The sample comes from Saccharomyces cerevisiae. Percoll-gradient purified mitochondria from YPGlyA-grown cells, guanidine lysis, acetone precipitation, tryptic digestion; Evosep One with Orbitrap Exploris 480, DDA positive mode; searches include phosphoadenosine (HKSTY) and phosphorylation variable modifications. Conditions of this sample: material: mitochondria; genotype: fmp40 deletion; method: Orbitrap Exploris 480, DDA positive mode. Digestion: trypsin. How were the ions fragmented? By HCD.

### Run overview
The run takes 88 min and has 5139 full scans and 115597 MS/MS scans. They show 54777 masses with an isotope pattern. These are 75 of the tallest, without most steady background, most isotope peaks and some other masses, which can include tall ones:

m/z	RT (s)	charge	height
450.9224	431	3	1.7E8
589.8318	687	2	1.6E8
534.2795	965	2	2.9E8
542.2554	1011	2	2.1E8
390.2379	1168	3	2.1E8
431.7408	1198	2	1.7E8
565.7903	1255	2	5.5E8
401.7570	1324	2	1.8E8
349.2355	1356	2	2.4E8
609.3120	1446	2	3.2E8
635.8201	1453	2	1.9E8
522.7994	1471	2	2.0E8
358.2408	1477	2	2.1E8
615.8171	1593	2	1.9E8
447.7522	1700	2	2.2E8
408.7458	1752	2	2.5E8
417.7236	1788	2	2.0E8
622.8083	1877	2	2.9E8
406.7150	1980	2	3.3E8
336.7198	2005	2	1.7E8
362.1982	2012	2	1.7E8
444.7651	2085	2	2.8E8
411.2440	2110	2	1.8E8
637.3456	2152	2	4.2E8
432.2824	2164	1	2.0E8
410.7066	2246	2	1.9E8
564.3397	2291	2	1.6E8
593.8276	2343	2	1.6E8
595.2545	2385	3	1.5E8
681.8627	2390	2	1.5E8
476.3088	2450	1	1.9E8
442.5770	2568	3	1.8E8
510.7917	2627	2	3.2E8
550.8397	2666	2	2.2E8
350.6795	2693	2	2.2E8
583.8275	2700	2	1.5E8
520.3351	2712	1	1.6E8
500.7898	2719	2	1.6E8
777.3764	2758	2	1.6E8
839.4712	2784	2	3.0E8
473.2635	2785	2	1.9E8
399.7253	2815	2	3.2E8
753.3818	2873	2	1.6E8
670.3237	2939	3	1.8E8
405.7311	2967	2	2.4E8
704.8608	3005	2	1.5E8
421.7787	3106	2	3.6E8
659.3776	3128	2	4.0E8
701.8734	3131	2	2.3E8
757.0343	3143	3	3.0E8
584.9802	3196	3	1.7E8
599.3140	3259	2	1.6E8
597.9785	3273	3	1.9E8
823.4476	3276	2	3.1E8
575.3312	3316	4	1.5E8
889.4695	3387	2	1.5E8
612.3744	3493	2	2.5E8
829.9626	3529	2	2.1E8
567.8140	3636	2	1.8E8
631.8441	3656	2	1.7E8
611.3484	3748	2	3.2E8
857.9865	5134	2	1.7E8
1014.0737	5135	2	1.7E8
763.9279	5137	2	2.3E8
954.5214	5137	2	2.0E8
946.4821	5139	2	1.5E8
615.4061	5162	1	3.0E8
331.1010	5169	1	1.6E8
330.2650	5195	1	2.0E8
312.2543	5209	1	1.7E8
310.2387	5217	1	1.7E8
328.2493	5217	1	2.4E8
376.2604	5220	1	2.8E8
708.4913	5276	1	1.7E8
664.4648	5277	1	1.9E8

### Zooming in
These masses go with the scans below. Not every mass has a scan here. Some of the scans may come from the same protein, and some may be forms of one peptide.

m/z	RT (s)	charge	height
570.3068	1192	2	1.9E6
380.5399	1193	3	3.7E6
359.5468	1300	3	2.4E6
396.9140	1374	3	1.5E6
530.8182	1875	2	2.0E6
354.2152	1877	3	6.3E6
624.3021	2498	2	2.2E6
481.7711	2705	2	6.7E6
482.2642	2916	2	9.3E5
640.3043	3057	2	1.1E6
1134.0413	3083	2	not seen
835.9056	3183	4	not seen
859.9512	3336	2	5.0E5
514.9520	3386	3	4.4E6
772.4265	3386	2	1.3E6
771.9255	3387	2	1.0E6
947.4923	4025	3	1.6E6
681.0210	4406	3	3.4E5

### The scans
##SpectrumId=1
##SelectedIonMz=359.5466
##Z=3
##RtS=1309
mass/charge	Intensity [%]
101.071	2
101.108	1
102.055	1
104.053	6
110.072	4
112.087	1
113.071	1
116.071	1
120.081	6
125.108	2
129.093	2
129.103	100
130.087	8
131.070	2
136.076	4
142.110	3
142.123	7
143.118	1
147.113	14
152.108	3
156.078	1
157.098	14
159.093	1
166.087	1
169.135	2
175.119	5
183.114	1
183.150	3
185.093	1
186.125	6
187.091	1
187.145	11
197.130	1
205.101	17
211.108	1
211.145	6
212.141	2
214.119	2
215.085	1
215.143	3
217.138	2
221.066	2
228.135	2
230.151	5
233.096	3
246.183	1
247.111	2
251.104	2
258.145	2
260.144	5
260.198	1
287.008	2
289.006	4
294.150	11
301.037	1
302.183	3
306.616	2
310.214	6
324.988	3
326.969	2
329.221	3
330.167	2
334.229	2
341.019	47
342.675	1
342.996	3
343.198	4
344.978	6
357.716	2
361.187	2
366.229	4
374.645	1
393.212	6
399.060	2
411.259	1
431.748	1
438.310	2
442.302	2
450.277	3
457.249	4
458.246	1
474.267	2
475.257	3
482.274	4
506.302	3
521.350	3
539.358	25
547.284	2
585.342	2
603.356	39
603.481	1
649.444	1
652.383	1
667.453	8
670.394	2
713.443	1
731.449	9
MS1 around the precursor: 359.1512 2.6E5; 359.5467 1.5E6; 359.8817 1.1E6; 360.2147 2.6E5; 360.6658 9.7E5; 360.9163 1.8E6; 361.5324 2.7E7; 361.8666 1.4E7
Ion assignments: 147.113 is y1+ +K, 294.150 is y2+ +M[Oxidation], 393.212 is y3+ +V, 506.302 is y4+ +L, 603.356 is y5+ +P, 302.183 is y5++, 731.449 is y6+ +K, 366.229 is y6++, 431.748 is y7++ +M, 482.274 is y8++ +T, 215.143 is b2+ +LT, 129.103 is y1-H2O+, 130.087 is y1-NH3+, 230.151 is y2-CH4SO+, 329.221 is y3-CH4SO+, 442.302 is y4-CH4SO+, 539.358 is y5-CH4SO+, 667.453 is y6-CH4SO+, 334.229 is y6-CH4SO++, 357.716 is y6-NH3++, 450.277 is y8-CH4SO++, 197.130 is b2-H2O+, 457.249 is b4-NH3+, 187.145 is a2+, 310.214 is int. PLV, 438.310 is int. KPLV, 458.246 is int. TMKP, 101.108 is imm. K, 104.053 is imm. M
Suggested sequence: LTMKPLVM[Oxidation]K (prob. 99%)
Source protein: Small ribosomal subunit protein uS5m (MRPS5, P33759)

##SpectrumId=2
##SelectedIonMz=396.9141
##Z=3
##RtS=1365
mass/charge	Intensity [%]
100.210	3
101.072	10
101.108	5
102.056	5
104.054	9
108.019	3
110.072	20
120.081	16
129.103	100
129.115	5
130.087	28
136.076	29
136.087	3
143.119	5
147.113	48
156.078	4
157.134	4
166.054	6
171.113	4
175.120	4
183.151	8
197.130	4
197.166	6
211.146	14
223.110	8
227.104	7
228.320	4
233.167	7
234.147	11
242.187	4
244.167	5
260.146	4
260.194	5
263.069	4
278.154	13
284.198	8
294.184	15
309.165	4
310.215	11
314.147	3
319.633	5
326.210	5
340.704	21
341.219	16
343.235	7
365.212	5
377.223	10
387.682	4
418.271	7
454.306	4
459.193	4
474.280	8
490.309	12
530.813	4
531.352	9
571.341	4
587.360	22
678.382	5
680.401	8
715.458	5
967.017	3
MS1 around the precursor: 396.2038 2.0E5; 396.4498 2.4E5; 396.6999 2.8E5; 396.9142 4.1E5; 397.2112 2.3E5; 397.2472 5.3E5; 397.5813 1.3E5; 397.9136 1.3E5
Ion assignments: 147.113 is y1+ +K, 278.154 is y2+ +M, 377.223 is y3+ +V, 490.309 is y4+ +L, 587.360 is y5+ +P, 294.184 is y5++, 715.458 is y6+ +K, 530.813 is y9++ +LTM, 242.187 is b2+ +KL, 343.235 is b3+ +T, 474.280 is b4+ +M, 129.103 is y1-H2O+, 130.087 is y1-NH3+, 326.210 is b3-NH3+, 101.108 is a1+, 310.215 is int. PLV, 104.054 is imm. M
Suggested sequence: KLTMKPLVMK (prob. 99%)
Source protein: Small ribosomal subunit protein uS5m (MRPS5, P33759)

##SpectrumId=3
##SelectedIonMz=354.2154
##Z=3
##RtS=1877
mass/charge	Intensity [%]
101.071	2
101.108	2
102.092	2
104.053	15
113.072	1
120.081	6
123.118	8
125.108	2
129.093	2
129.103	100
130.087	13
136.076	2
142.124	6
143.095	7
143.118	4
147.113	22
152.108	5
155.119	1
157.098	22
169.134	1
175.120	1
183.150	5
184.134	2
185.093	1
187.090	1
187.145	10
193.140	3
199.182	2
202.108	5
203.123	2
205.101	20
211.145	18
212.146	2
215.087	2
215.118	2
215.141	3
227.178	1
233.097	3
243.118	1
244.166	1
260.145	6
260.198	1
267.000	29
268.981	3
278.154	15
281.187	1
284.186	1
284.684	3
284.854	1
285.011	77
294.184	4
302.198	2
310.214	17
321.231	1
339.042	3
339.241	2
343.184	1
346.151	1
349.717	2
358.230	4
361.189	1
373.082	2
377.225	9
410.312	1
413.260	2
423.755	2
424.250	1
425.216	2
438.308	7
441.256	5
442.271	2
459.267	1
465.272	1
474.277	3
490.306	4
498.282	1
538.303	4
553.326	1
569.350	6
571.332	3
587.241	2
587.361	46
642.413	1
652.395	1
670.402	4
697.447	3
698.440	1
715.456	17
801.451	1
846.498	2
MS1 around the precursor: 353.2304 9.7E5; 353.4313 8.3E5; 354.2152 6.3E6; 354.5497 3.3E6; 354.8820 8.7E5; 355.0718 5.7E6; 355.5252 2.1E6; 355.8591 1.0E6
Against scan 1, this peptide measures about 15.99 Da lighter. Shared peaks include that scan's b2+ and y1+. Shifted by that mass, divided by the ion's charge: scan 1's y2+ to 278.154, y3+ to 377.225, y4+ to 490.306, y5+ to 587.361, y5++ to 294.184.
Ion assignments: 147.113 is y1+ +K, 278.154 is y2+ +M, 377.225 is y3+ +V, 490.306 is y4+ +L, 587.361 is y5+ +P, 294.184 is y5++, 715.456 is y6+ +K, 358.230 is y6++, 846.498 is y7+ +M, 423.755 is y7++, 215.141 is b2+ +LT, 474.277 is b4+ +MK, 571.332 is b5+ +P, 129.103 is y1-H2O+, 130.087 is y1-NH3+, 260.145 is y2-H2O+, 349.717 is y6-NH3++, 465.272 is y8-H2O++, 187.145 is a2+, 310.214 is int. PLV, 339.241 is int. KPL, 438.308 is int. KPLV, 441.256 is int. PLVM, 101.108 is imm. K, 104.053 is imm. M
Suggested sequence: LTMKPLVMK (prob. 99%)
Source protein: Small ribosomal subunit protein uS5m (MRPS5, P33759)

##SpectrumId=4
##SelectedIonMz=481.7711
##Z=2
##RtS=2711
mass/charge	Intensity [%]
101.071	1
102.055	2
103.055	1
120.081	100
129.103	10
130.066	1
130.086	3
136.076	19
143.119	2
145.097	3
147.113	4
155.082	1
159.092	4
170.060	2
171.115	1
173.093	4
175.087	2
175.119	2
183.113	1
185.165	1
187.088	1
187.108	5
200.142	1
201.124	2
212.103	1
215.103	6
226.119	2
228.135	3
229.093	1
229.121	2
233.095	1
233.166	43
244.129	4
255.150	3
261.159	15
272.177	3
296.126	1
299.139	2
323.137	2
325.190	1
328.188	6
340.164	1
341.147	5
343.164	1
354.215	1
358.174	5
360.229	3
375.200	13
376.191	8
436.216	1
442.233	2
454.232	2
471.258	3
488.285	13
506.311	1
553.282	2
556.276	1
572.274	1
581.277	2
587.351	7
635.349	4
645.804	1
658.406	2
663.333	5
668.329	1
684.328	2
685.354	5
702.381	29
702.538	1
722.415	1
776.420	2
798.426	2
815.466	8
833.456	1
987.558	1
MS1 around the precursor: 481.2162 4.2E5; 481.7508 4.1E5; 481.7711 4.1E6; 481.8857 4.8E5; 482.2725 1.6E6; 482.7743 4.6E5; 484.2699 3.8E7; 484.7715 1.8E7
Ion assignments: 147.113 is y1+ +K, 375.200 is y3+ +NN, 488.285 is y4+ +L, 587.351 is y5+ +V, 815.466 is y7+ +LD, 261.159 is b2+ +FL, 376.191 is b3+ +D, 702.381 is b6+ +VLN, 129.103 is y1-H2O+, 130.086 is y1-NH3+, 244.129 is y2-NH3+, 471.258 is y4-NH3+, 358.174 is b3-H2O+, 685.354 is b6-NH3+, 798.426 is b7-H2O+, 233.166 is a2+, 187.108 is int. DV-CO, 201.124 is int. LD-CO, 215.103 is int. DV, 228.135 is int. LN, 229.093 is int. NN, 229.121 is int. LD, 328.188 is int. LDV, 442.233 is int. DVLN, 120.081 is imm. F
Suggested sequence: FLDVLNNK (prob. 99%)
Source protein: Uncharacterized ABC transporter ATP-binding protein YDR061W (YDR061W, Q12298)

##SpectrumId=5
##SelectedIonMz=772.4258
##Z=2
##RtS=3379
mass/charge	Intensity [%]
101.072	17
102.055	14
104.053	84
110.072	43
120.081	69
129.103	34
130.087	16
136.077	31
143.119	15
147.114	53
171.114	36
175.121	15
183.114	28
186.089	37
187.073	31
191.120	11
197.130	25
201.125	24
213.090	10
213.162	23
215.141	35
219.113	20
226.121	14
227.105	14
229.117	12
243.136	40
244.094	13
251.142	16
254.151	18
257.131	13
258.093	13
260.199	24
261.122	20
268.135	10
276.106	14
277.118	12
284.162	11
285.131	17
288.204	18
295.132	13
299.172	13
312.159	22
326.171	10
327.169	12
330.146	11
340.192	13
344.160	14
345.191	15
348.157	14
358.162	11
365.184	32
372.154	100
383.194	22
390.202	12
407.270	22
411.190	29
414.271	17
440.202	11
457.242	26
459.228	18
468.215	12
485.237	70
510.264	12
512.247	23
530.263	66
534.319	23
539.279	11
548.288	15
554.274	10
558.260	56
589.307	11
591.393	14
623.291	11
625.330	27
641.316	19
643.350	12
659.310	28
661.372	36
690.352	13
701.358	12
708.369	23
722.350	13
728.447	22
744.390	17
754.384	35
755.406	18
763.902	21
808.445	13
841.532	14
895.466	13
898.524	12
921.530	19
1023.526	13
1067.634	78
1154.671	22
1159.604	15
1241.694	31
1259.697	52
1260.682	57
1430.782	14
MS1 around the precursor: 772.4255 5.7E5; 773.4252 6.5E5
Ion assignments: 147.114 is y1+ +K, 260.199 is y2+ +L, 407.270 is y3+ +F, 591.393 is y5+ +AI, 728.447 is y6+ +H, 841.532 is y7+ +L, 1067.634 is y9+ +PE, 534.319 is y9++, 1154.671 is y10+ +S, 1241.694 is y11+ +S, 171.114 is b2+ +IG, 512.247 is b10++, 129.103 is y1-H2O+, 130.087 is y1-NH3+, 143.119 is a2+, 340.192 is int. PEL, 548.288 is int. PELHA, 661.372 is int. PELHAI, 102.055 is imm. E, 104.053 is imm. M, 110.072 is imm. H, 120.081 is imm. F
Suggested sequence: IGMSSPELHAIFLK picked at isotope +1 (prob. 99%)
Source protein: Uncharacterized ABC transporter ATP-binding protein YDR061W (YDR061W, Q12298)

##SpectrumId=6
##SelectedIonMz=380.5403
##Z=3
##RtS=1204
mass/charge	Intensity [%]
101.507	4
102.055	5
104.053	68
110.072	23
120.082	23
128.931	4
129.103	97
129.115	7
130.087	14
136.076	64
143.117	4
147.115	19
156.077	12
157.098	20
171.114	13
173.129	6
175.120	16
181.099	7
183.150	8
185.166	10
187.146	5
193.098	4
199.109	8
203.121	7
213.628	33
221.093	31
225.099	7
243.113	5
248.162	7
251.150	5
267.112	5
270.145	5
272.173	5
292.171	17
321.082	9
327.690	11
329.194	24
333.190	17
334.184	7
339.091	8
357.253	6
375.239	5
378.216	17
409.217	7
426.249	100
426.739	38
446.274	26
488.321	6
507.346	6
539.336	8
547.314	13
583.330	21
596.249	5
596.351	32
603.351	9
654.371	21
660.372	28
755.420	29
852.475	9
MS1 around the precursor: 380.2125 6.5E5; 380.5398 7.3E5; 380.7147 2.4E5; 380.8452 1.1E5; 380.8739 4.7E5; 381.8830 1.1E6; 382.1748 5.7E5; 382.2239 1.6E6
Ion assignments: 175.120 is y1+ +R, 333.190 is y3+ +SA, 446.274 is y4+ +L, 583.330 is y5+ +H, 292.171 is y5++, 654.371 is y6+ +A, 327.690 is y6++, 755.420 is y7+ +T, 378.216 is y7++, 852.475 is y8+ +P, 426.739 is y8++, 157.098 is b2+ +GV, 129.103 is a2+, 171.114 is int. PT-CO, 181.099 is int. PT-H2O, 199.109 is int. PT, 251.150 is int. HL, 270.145 is int. PTA, 104.053 is imm. M, 110.072 is imm. H, 129.115 is imm. R
Suggested sequence: GVMPTAHLSAR (prob. 99%)
Source protein: Uncharacterized ABC transporter ATP-binding protein YDR061W (YDR061W, Q12298)

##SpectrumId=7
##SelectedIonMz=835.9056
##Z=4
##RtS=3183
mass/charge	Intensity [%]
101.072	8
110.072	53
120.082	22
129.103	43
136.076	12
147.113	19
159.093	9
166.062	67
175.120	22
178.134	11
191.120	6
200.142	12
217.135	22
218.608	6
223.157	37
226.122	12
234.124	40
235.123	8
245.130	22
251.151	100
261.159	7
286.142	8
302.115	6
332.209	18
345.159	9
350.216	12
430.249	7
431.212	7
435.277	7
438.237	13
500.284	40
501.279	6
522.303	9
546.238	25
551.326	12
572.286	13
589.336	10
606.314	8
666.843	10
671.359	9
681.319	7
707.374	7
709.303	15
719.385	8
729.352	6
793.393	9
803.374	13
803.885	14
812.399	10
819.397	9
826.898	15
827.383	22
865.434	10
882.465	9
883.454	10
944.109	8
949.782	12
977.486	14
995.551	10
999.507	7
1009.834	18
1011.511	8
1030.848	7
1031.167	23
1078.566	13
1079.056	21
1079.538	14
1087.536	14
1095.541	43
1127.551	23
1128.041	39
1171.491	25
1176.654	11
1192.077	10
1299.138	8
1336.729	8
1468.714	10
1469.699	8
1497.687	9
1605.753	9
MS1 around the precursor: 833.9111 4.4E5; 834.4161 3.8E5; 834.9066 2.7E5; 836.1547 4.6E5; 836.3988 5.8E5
Ion assignments: 175.120 is y1+ +R, 435.277 is y3+ +IF, 522.303 is y4+ +S, 1011.511 is y8+, 1468.714 is y12+, 1605.753 is y13+ +H, 803.374 is y13++, 1127.551 is y19++, 251.151 is b2+ +IH, 1087.536 is b8+, 223.157 is a2+, 431.212 is int. PFW, 546.238 is int. PFWD, 709.303 is int. PFWDY, 101.072 is imm. Q, 110.072 is imm. H, 120.082 is imm. F, 136.076 is imm. Y, 159.093 is imm. W
Suggested sequence: IHPFWDYKPGM[Oxidation]PHLHAQEENNNFSIFR (prob. 90%)
Source protein: Small ribosomal subunit protein uS5m (MRPS5, P33759)

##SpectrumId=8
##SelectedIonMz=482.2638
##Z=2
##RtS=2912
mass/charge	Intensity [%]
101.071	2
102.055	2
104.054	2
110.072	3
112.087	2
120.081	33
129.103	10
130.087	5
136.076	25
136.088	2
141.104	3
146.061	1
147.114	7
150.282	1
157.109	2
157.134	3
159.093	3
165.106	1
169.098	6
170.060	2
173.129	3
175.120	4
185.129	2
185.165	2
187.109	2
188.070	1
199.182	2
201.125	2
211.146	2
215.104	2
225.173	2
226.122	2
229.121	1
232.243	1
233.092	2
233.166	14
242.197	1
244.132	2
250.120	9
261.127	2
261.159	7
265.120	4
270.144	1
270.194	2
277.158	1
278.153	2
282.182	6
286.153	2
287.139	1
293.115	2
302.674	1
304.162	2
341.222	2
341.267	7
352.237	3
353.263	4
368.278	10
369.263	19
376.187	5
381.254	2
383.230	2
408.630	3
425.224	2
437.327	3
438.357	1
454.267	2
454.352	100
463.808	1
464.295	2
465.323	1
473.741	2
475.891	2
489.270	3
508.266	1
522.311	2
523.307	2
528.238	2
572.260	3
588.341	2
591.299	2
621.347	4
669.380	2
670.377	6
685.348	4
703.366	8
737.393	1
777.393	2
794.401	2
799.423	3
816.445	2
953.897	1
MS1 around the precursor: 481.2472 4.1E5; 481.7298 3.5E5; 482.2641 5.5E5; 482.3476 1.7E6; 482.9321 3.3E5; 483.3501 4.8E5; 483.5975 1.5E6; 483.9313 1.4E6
Against scan 4, this peptide measures about 0.99 Da heavier. Recurring here: scan 4's b2+, b3+ and y1+. Shifted by that mass: that scan's y4+ to 489.270, y7+ to 816.445.
Ion assignments: 147.114 is y1+ +K, 489.270 is y4+ +LNN[Deamidated], 703.366 is y6+ +DV, 816.445 is y7+ +L, 261.159 is b2+ +FL, 376.187 is b3+ +D, 588.341 is b5+ +VL, 129.103 is y1-H2O+, 130.087 is y1-NH3+, 244.132 is y2-H2O+, 286.153 is y5-NH3++, 799.423 is y7-NH3+, 685.348 is b6-NH3+, 233.166 is a2+, 473.741 is precursor-NH3++, 120.081 is imm. F
Suggested sequence: FLDVLNN[Deamidated]K (prob. 65%); else FLDVLN[Deamidated]NK (prob. 20%)
The site of the modification is ambiguous.
Source protein: Uncharacterized ABC transporter ATP-binding protein YDR061W (YDR061W, Q12298)

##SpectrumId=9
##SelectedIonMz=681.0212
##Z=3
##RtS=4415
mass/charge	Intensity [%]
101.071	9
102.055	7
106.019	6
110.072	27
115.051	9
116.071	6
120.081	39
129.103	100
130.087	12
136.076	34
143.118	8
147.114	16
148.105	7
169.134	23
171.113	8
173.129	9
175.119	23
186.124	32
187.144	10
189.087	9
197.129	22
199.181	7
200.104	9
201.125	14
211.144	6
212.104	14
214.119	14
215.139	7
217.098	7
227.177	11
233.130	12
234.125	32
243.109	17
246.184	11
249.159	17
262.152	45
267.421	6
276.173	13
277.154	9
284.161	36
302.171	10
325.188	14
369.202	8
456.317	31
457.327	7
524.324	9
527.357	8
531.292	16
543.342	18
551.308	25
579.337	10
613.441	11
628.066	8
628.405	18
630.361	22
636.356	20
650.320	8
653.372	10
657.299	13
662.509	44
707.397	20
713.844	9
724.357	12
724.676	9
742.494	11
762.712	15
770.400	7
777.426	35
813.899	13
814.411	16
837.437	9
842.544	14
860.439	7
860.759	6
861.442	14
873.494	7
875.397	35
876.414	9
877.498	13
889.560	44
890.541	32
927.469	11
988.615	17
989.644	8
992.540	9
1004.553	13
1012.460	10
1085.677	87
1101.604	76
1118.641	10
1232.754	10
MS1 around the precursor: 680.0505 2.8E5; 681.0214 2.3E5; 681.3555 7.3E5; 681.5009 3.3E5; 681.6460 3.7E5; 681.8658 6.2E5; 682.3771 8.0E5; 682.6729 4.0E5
Ion assignments: 175.119 is y1+ +R, 262.152 is y2+ +S, 875.397 is y7+, 1012.460 is y8+ +H, 657.299 is y11++ +TAE, 713.844 is y12++ +L, 813.899 is y14++ +SL, 189.087 is b2+ +ST, 302.171 is b3+ +L, 861.442 is y15-H2O++, 284.161 is b3-H2O+, 101.071 is imm. Q, 102.055 is imm. E, 110.072 is imm. H
Suggested sequence: STLLSLLTAEHPQSWN[Deamidated]SR (prob. 95%)
Source protein: Uncharacterized ABC transporter ATP-binding protein YDR061W (YDR061W, Q12298)

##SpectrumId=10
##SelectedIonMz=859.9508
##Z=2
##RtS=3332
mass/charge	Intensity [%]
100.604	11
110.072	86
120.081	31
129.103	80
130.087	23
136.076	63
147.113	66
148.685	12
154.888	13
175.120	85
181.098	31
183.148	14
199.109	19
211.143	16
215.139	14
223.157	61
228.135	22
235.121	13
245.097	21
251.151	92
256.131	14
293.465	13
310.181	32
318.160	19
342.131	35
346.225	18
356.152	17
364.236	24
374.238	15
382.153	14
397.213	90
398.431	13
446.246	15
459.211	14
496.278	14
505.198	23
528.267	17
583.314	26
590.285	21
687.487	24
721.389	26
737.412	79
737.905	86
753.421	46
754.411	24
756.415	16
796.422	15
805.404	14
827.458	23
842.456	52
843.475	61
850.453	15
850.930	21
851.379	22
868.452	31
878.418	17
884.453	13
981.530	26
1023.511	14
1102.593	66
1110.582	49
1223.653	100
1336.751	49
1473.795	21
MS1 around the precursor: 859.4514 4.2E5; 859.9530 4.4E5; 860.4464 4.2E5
Ion assignments: 147.113 is y1+ +K, 310.181 is y2+ +Y, 397.213 is y3+ +S, 496.278 is y4+ +V, 583.314 is y5+ +S, 753.421 is y7+ +GL, 868.452 is y8+ +D, 981.530 is y9+ +L, 1110.582 is y10+ +E, 1223.653 is y11+ +I, 1336.751 is y12+ +L, 1473.795 is y13+ +H, 737.412 is y13++, 245.097 is b2+ +M[Oxidation]P, 382.153 is b3+ +H, 850.453 is b7+, 129.103 is y1-H2O+, 130.087 is y1-NH3+, 181.098 is b2-CH4SO+, 318.160 is b3-CH4SO+, 827.458 is precursor-CH4SO++, 850.930 is precursor-NH3++, 223.157 is int. HL-CO, 235.121 is int. PH, 251.151 is int. HL, 364.236 is int. HLI, 110.072 is imm. H, 136.076 is imm. Y
Suggested sequence: M[Oxidation]PHLIELDGLSVSYK picked at isotope +1 (prob. 99%)
Source protein: Uncharacterized ABC transporter ATP-binding protein YDR061W (YDR061W, Q12298)

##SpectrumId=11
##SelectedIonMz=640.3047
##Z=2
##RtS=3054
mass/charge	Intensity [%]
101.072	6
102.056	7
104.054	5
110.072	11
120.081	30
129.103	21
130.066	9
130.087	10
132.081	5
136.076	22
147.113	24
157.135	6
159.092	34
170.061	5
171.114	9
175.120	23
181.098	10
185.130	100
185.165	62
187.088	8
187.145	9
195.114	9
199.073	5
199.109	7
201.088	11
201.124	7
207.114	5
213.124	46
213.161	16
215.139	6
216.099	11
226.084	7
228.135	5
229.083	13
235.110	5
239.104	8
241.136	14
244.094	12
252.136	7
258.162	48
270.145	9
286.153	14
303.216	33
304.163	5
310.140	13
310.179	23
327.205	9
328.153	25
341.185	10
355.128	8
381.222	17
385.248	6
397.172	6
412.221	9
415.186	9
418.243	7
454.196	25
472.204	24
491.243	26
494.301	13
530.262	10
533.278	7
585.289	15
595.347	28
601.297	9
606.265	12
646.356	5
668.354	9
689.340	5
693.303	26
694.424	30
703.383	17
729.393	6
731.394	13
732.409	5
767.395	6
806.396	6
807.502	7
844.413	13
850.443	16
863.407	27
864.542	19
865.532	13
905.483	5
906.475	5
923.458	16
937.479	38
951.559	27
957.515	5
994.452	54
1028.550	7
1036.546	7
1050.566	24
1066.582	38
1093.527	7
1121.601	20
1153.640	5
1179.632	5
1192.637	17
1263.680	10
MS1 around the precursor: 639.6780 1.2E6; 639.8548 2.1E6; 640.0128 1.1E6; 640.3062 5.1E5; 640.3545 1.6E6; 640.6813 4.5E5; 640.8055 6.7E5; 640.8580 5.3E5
Ion assignments: 175.120 is y1+ +R, 491.243 is y4+ +GQM, 606.265 is y5+ +N[Deamidated], 693.303 is y6+ +S, 806.396 is y7+ +L, 863.407 is y8+ +G, 994.452 is y9+ +M, 1093.527 is y10+ +V, 286.153 is b2+ +WV, 258.162 is a2+, 101.072 is imm. Q, 104.054 is imm. M, 159.092 is imm. W
Suggested sequence: WVMGLSN[Deamidated]GQMR (prob. 99%)
Source protein: Uncharacterized ABC transporter ATP-binding protein YDR061W (YDR061W, Q12298)

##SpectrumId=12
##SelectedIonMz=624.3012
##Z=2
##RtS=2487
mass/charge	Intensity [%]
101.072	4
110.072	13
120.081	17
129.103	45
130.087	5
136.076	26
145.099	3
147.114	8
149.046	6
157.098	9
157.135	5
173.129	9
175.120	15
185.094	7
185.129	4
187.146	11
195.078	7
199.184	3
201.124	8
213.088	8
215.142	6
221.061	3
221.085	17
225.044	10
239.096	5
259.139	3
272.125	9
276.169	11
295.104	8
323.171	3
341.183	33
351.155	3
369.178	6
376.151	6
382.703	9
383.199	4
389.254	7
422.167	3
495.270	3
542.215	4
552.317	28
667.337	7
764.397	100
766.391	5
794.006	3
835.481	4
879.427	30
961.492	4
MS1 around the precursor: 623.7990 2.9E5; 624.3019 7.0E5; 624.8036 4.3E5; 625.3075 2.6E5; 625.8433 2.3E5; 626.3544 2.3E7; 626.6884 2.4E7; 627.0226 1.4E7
Ion assignments: 175.120 is y1+ +R, 276.169 is y2+ +T, 389.254 is y3+ +I, 552.317 is y4+ +Y, 667.337 is y5+ +D, 764.397 is y6+ +P, 382.703 is y6++, 879.427 is y7+ +D, 213.088 is b2+ +[Gln->pyro-Glu]-QT, 369.178 is b4+ +GV, 259.139 is y2-NH3+, 195.078 is b2-H2O+, 185.094 is a2+, 341.183 is a4+, 129.103 is int. GV-CO, 157.098 is int. GV, 187.146 is int. IT-CO, 215.142 is int. IT, 272.125 is int. GVD, 376.151 is int. PDY, 101.072 is imm. Q, 136.076 is imm. Y
Suggested sequence: [Gln->pyro-Glu]-QTGVDPDYITR (prob. 99%)
Source protein: Small ribosomal subunit protein uS5m (MRPS5, P33759)

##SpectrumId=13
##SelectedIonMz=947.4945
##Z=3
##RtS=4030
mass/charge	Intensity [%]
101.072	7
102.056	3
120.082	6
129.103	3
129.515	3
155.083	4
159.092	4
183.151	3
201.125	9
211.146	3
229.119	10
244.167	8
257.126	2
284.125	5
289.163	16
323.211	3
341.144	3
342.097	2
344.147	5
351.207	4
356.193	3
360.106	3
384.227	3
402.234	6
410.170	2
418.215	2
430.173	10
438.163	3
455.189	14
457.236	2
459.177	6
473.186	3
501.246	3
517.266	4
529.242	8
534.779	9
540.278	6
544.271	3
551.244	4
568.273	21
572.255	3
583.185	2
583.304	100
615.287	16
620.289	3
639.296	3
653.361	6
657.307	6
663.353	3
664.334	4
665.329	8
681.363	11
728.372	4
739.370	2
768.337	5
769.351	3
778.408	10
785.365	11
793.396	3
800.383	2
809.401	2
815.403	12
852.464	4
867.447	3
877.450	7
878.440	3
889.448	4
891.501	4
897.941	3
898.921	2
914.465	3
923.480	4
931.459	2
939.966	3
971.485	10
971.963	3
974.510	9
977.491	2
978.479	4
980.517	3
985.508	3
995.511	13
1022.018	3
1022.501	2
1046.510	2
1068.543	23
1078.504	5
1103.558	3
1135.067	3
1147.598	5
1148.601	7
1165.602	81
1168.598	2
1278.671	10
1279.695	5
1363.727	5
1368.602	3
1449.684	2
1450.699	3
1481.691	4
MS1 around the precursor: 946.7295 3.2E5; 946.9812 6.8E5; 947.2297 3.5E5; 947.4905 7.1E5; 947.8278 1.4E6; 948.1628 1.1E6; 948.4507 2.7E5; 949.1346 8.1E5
Ion assignments: 289.163 is y3+ +GGR, 615.287 is y6+ +PND, 728.372 is y7+ +L, 815.403 is y8+ +S, 914.465 is y9+ +V, 971.485 is y10+ +G, 1068.543 is y11+ +P, 534.779 is y11++, 1165.602 is y12+ +P, 583.304 is y12++, 1278.671 is y13+ +L, 923.480 is y19++, 430.173 is b3+ +WDQ, 529.242 is b4+ +V, 657.307 is b5+ +Q, 785.365 is b6+ +Q, 1449.684 is b13+, 1147.598 is y12-H2O+, 639.296 is b5-H2O+, 768.337 is b6-NH3+, 977.491 is b8-H2O+, 978.479 is b8-NH3+, 501.246 is a4+, 155.083 is int. PG, 183.151 is int. PL-CO, 201.125 is int. SL, 211.146 is int. PL, 257.126 is int. QQ, 284.125 is int. PGE, 341.144 is int. PGEG, 356.193 is int. QVQ, 455.189 is int. PGEGN, 568.273 is int. PGEGNI, 101.072 is imm. Q, 102.056 is imm. E, 159.092 is imm. W, 1148.601 is y12-H2O+ iso1, 1450.699 is b13+ iso1
Suggested sequence: WDQVQQPLPGEGNILPPGVSLPNDGGR (prob. 90%)
Source protein: Small ribosomal subunit protein uS5m (MRPS5, P33759)

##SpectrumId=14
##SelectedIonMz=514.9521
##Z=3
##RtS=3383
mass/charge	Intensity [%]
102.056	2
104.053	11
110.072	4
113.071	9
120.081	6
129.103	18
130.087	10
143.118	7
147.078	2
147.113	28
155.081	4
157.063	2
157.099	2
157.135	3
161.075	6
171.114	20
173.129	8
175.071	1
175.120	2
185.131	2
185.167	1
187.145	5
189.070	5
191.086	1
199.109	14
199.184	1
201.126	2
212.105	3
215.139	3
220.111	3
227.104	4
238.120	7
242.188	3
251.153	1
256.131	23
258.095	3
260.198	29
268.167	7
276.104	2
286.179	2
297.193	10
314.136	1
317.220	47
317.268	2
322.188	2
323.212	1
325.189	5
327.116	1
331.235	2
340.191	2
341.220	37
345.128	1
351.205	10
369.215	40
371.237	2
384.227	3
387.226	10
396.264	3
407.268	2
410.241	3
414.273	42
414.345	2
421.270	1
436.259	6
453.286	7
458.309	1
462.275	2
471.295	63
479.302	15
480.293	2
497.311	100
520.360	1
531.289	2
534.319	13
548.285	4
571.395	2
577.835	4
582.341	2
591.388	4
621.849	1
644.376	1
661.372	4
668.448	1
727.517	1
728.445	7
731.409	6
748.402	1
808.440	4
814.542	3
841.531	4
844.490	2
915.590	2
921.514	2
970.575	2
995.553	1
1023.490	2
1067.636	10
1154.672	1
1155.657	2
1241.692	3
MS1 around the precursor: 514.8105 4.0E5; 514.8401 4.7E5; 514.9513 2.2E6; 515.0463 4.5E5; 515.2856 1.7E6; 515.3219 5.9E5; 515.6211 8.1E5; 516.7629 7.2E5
Ion assignments: 147.113 is y1+ +K, 260.198 is y2+ +L, 407.268 is y3+ +F, 591.388 is y5+ +AI, 728.445 is y6+ +H, 841.531 is y7+ +L, 421.270 is y7++, 970.575 is y8+ +E, 1067.636 is y9+ +P, 534.319 is y9++, 1154.672 is y10+ +S, 577.835 is y10++, 1241.692 is y11+ +S, 171.114 is b2+ +IG, 1023.490 is b10+, 129.103 is y1-H2O+, 130.087 is y1-NH3+, 242.188 is y2-H2O+, 143.118 is a2+, 276.104 is int. GMS, 314.136 is int. SPE, 322.188 is int. LHA, 340.191 is int. PEL, 548.285 is int. PELHA, 661.372 is int. PELHAI, 102.056 is imm. E, 104.053 is imm. M, 110.072 is imm. H, 120.081 is imm. F
Suggested sequence: IGMSSPELHAIFLK (prob. 99%)
Source protein: Uncharacterized ABC transporter ATP-binding protein YDR061W (YDR061W, Q12298)

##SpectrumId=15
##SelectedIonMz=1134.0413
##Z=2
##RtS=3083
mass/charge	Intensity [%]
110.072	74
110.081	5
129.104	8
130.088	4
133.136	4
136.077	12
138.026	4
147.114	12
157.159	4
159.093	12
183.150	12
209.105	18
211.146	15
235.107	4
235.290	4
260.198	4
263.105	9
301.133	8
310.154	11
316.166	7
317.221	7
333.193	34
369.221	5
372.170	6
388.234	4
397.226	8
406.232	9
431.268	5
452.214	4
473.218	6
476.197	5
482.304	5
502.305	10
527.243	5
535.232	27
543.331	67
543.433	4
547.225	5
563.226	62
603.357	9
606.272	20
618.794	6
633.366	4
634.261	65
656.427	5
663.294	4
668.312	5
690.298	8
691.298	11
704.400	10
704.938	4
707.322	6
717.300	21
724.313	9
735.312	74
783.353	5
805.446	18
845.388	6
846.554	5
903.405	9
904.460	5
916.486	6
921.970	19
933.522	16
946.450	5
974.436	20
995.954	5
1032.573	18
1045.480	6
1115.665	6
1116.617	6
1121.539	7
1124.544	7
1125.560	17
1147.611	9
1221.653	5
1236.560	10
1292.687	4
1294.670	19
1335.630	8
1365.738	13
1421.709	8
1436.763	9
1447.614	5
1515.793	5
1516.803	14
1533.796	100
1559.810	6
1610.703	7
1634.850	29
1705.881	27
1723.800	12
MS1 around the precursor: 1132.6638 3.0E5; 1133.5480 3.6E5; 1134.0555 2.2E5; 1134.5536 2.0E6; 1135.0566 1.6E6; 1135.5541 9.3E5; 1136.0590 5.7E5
Ion assignments: 147.114 is y1+ +K, 333.193 is y2+ +W, 543.331 is y4+ +PI, 656.427 is y5+ +L, 933.522 is y7+ +NY, 1221.653 is y10+ +SSN, 1292.687 is y11+ +A, 1421.709 is y12+ +E, 845.388 is b8+, 974.436 is b9+ +E, 1045.480 is b10+ +A, 1447.614 is b14+, 724.313 is b14++, 1610.703 is b15+ +Y, 1723.800 is b16+ +L, 129.104 is y1-H2O+, 130.088 is y1-NH3+, 316.166 is y2-NH3+, 916.486 is y7-NH3+, 527.243 is b6-H2O+, 690.298 is b7-H2O+, 1124.544 is precursor-H2O++, 397.226 is int. PIW, 110.072 is imm. H, 136.077 is imm. Y, 159.093 is imm. W, 691.298 is b7-H2O+ iso1
Suggested sequence: ESVATGYHEASSNNYLPIWK picked at isotope +1 (prob. 75%)
Source protein: Uncharacterized ABC transporter ATP-binding protein YDR061W (YDR061W, Q12298), if the peptide is right

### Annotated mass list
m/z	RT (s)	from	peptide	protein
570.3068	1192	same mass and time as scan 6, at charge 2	GVMPTAHLSAR	YDR061W
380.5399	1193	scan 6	GVMPTAHLSAR	YDR061W
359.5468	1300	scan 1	LTMKPLVM[Oxidation]K	MRPS5
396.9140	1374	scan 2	KLTMKPLVMK	MRPS5
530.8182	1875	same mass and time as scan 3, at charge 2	LTMKPLVMK	MRPS5
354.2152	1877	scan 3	LTMKPLVMK	MRPS5
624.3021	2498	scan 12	[Gln->pyro-Glu]-QTGVDPDYITR	MRPS5
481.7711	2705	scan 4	FLDVLNNK	YDR061W
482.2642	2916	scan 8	FLDVLNN[Deamidated]K (site uncertain)	YDR061W
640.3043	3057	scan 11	WVMGLSN[Deamidated]GQMR	YDR061W
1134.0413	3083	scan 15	ESVATGYHEASSNNYLPIWK picked at isotope +1 (uncertain)	YDR061W, if the peptide is right
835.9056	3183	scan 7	IHPFWDYKPGM[Oxidation]PHLHAQEENNNFSIFR	MRPS5
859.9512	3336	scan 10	M[Oxidation]PHLIELDGLSVSYK picked at isotope +1	YDR061W
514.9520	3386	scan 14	IGMSSPELHAIFLK	YDR061W
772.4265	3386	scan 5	IGMSSPELHAIFLK picked at isotope +1	YDR061W
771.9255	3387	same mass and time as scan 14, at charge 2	IGMSSPELHAIFLK	YDR061W
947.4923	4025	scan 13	WDQVQQPLPGEGNILPPGVSLPNDGGR	MRPS5
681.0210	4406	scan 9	STLLSLLTAEHPQSWN[Deamidated]SR	YDR061W

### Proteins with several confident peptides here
- Scans 1, 2, 3, 7, 12 and 13: 5 peptides of Small ribosomal subunit protein uS5m (MRPS5, P33759). These scans cover residues 65-118 and 132-152 of its 307 residues.
- Scans 4, 5, 6, 8, 9, 10, 11 and 14: 6 peptides of Uncharacterized ABC transporter ATP-binding protein YDR061W (YDR061W, Q12298). These scans cover residues 52-59, 90-100, 158-168, 303-317, 346-363 and 385-398 of its 539 residues. Scan 15 may belong here too.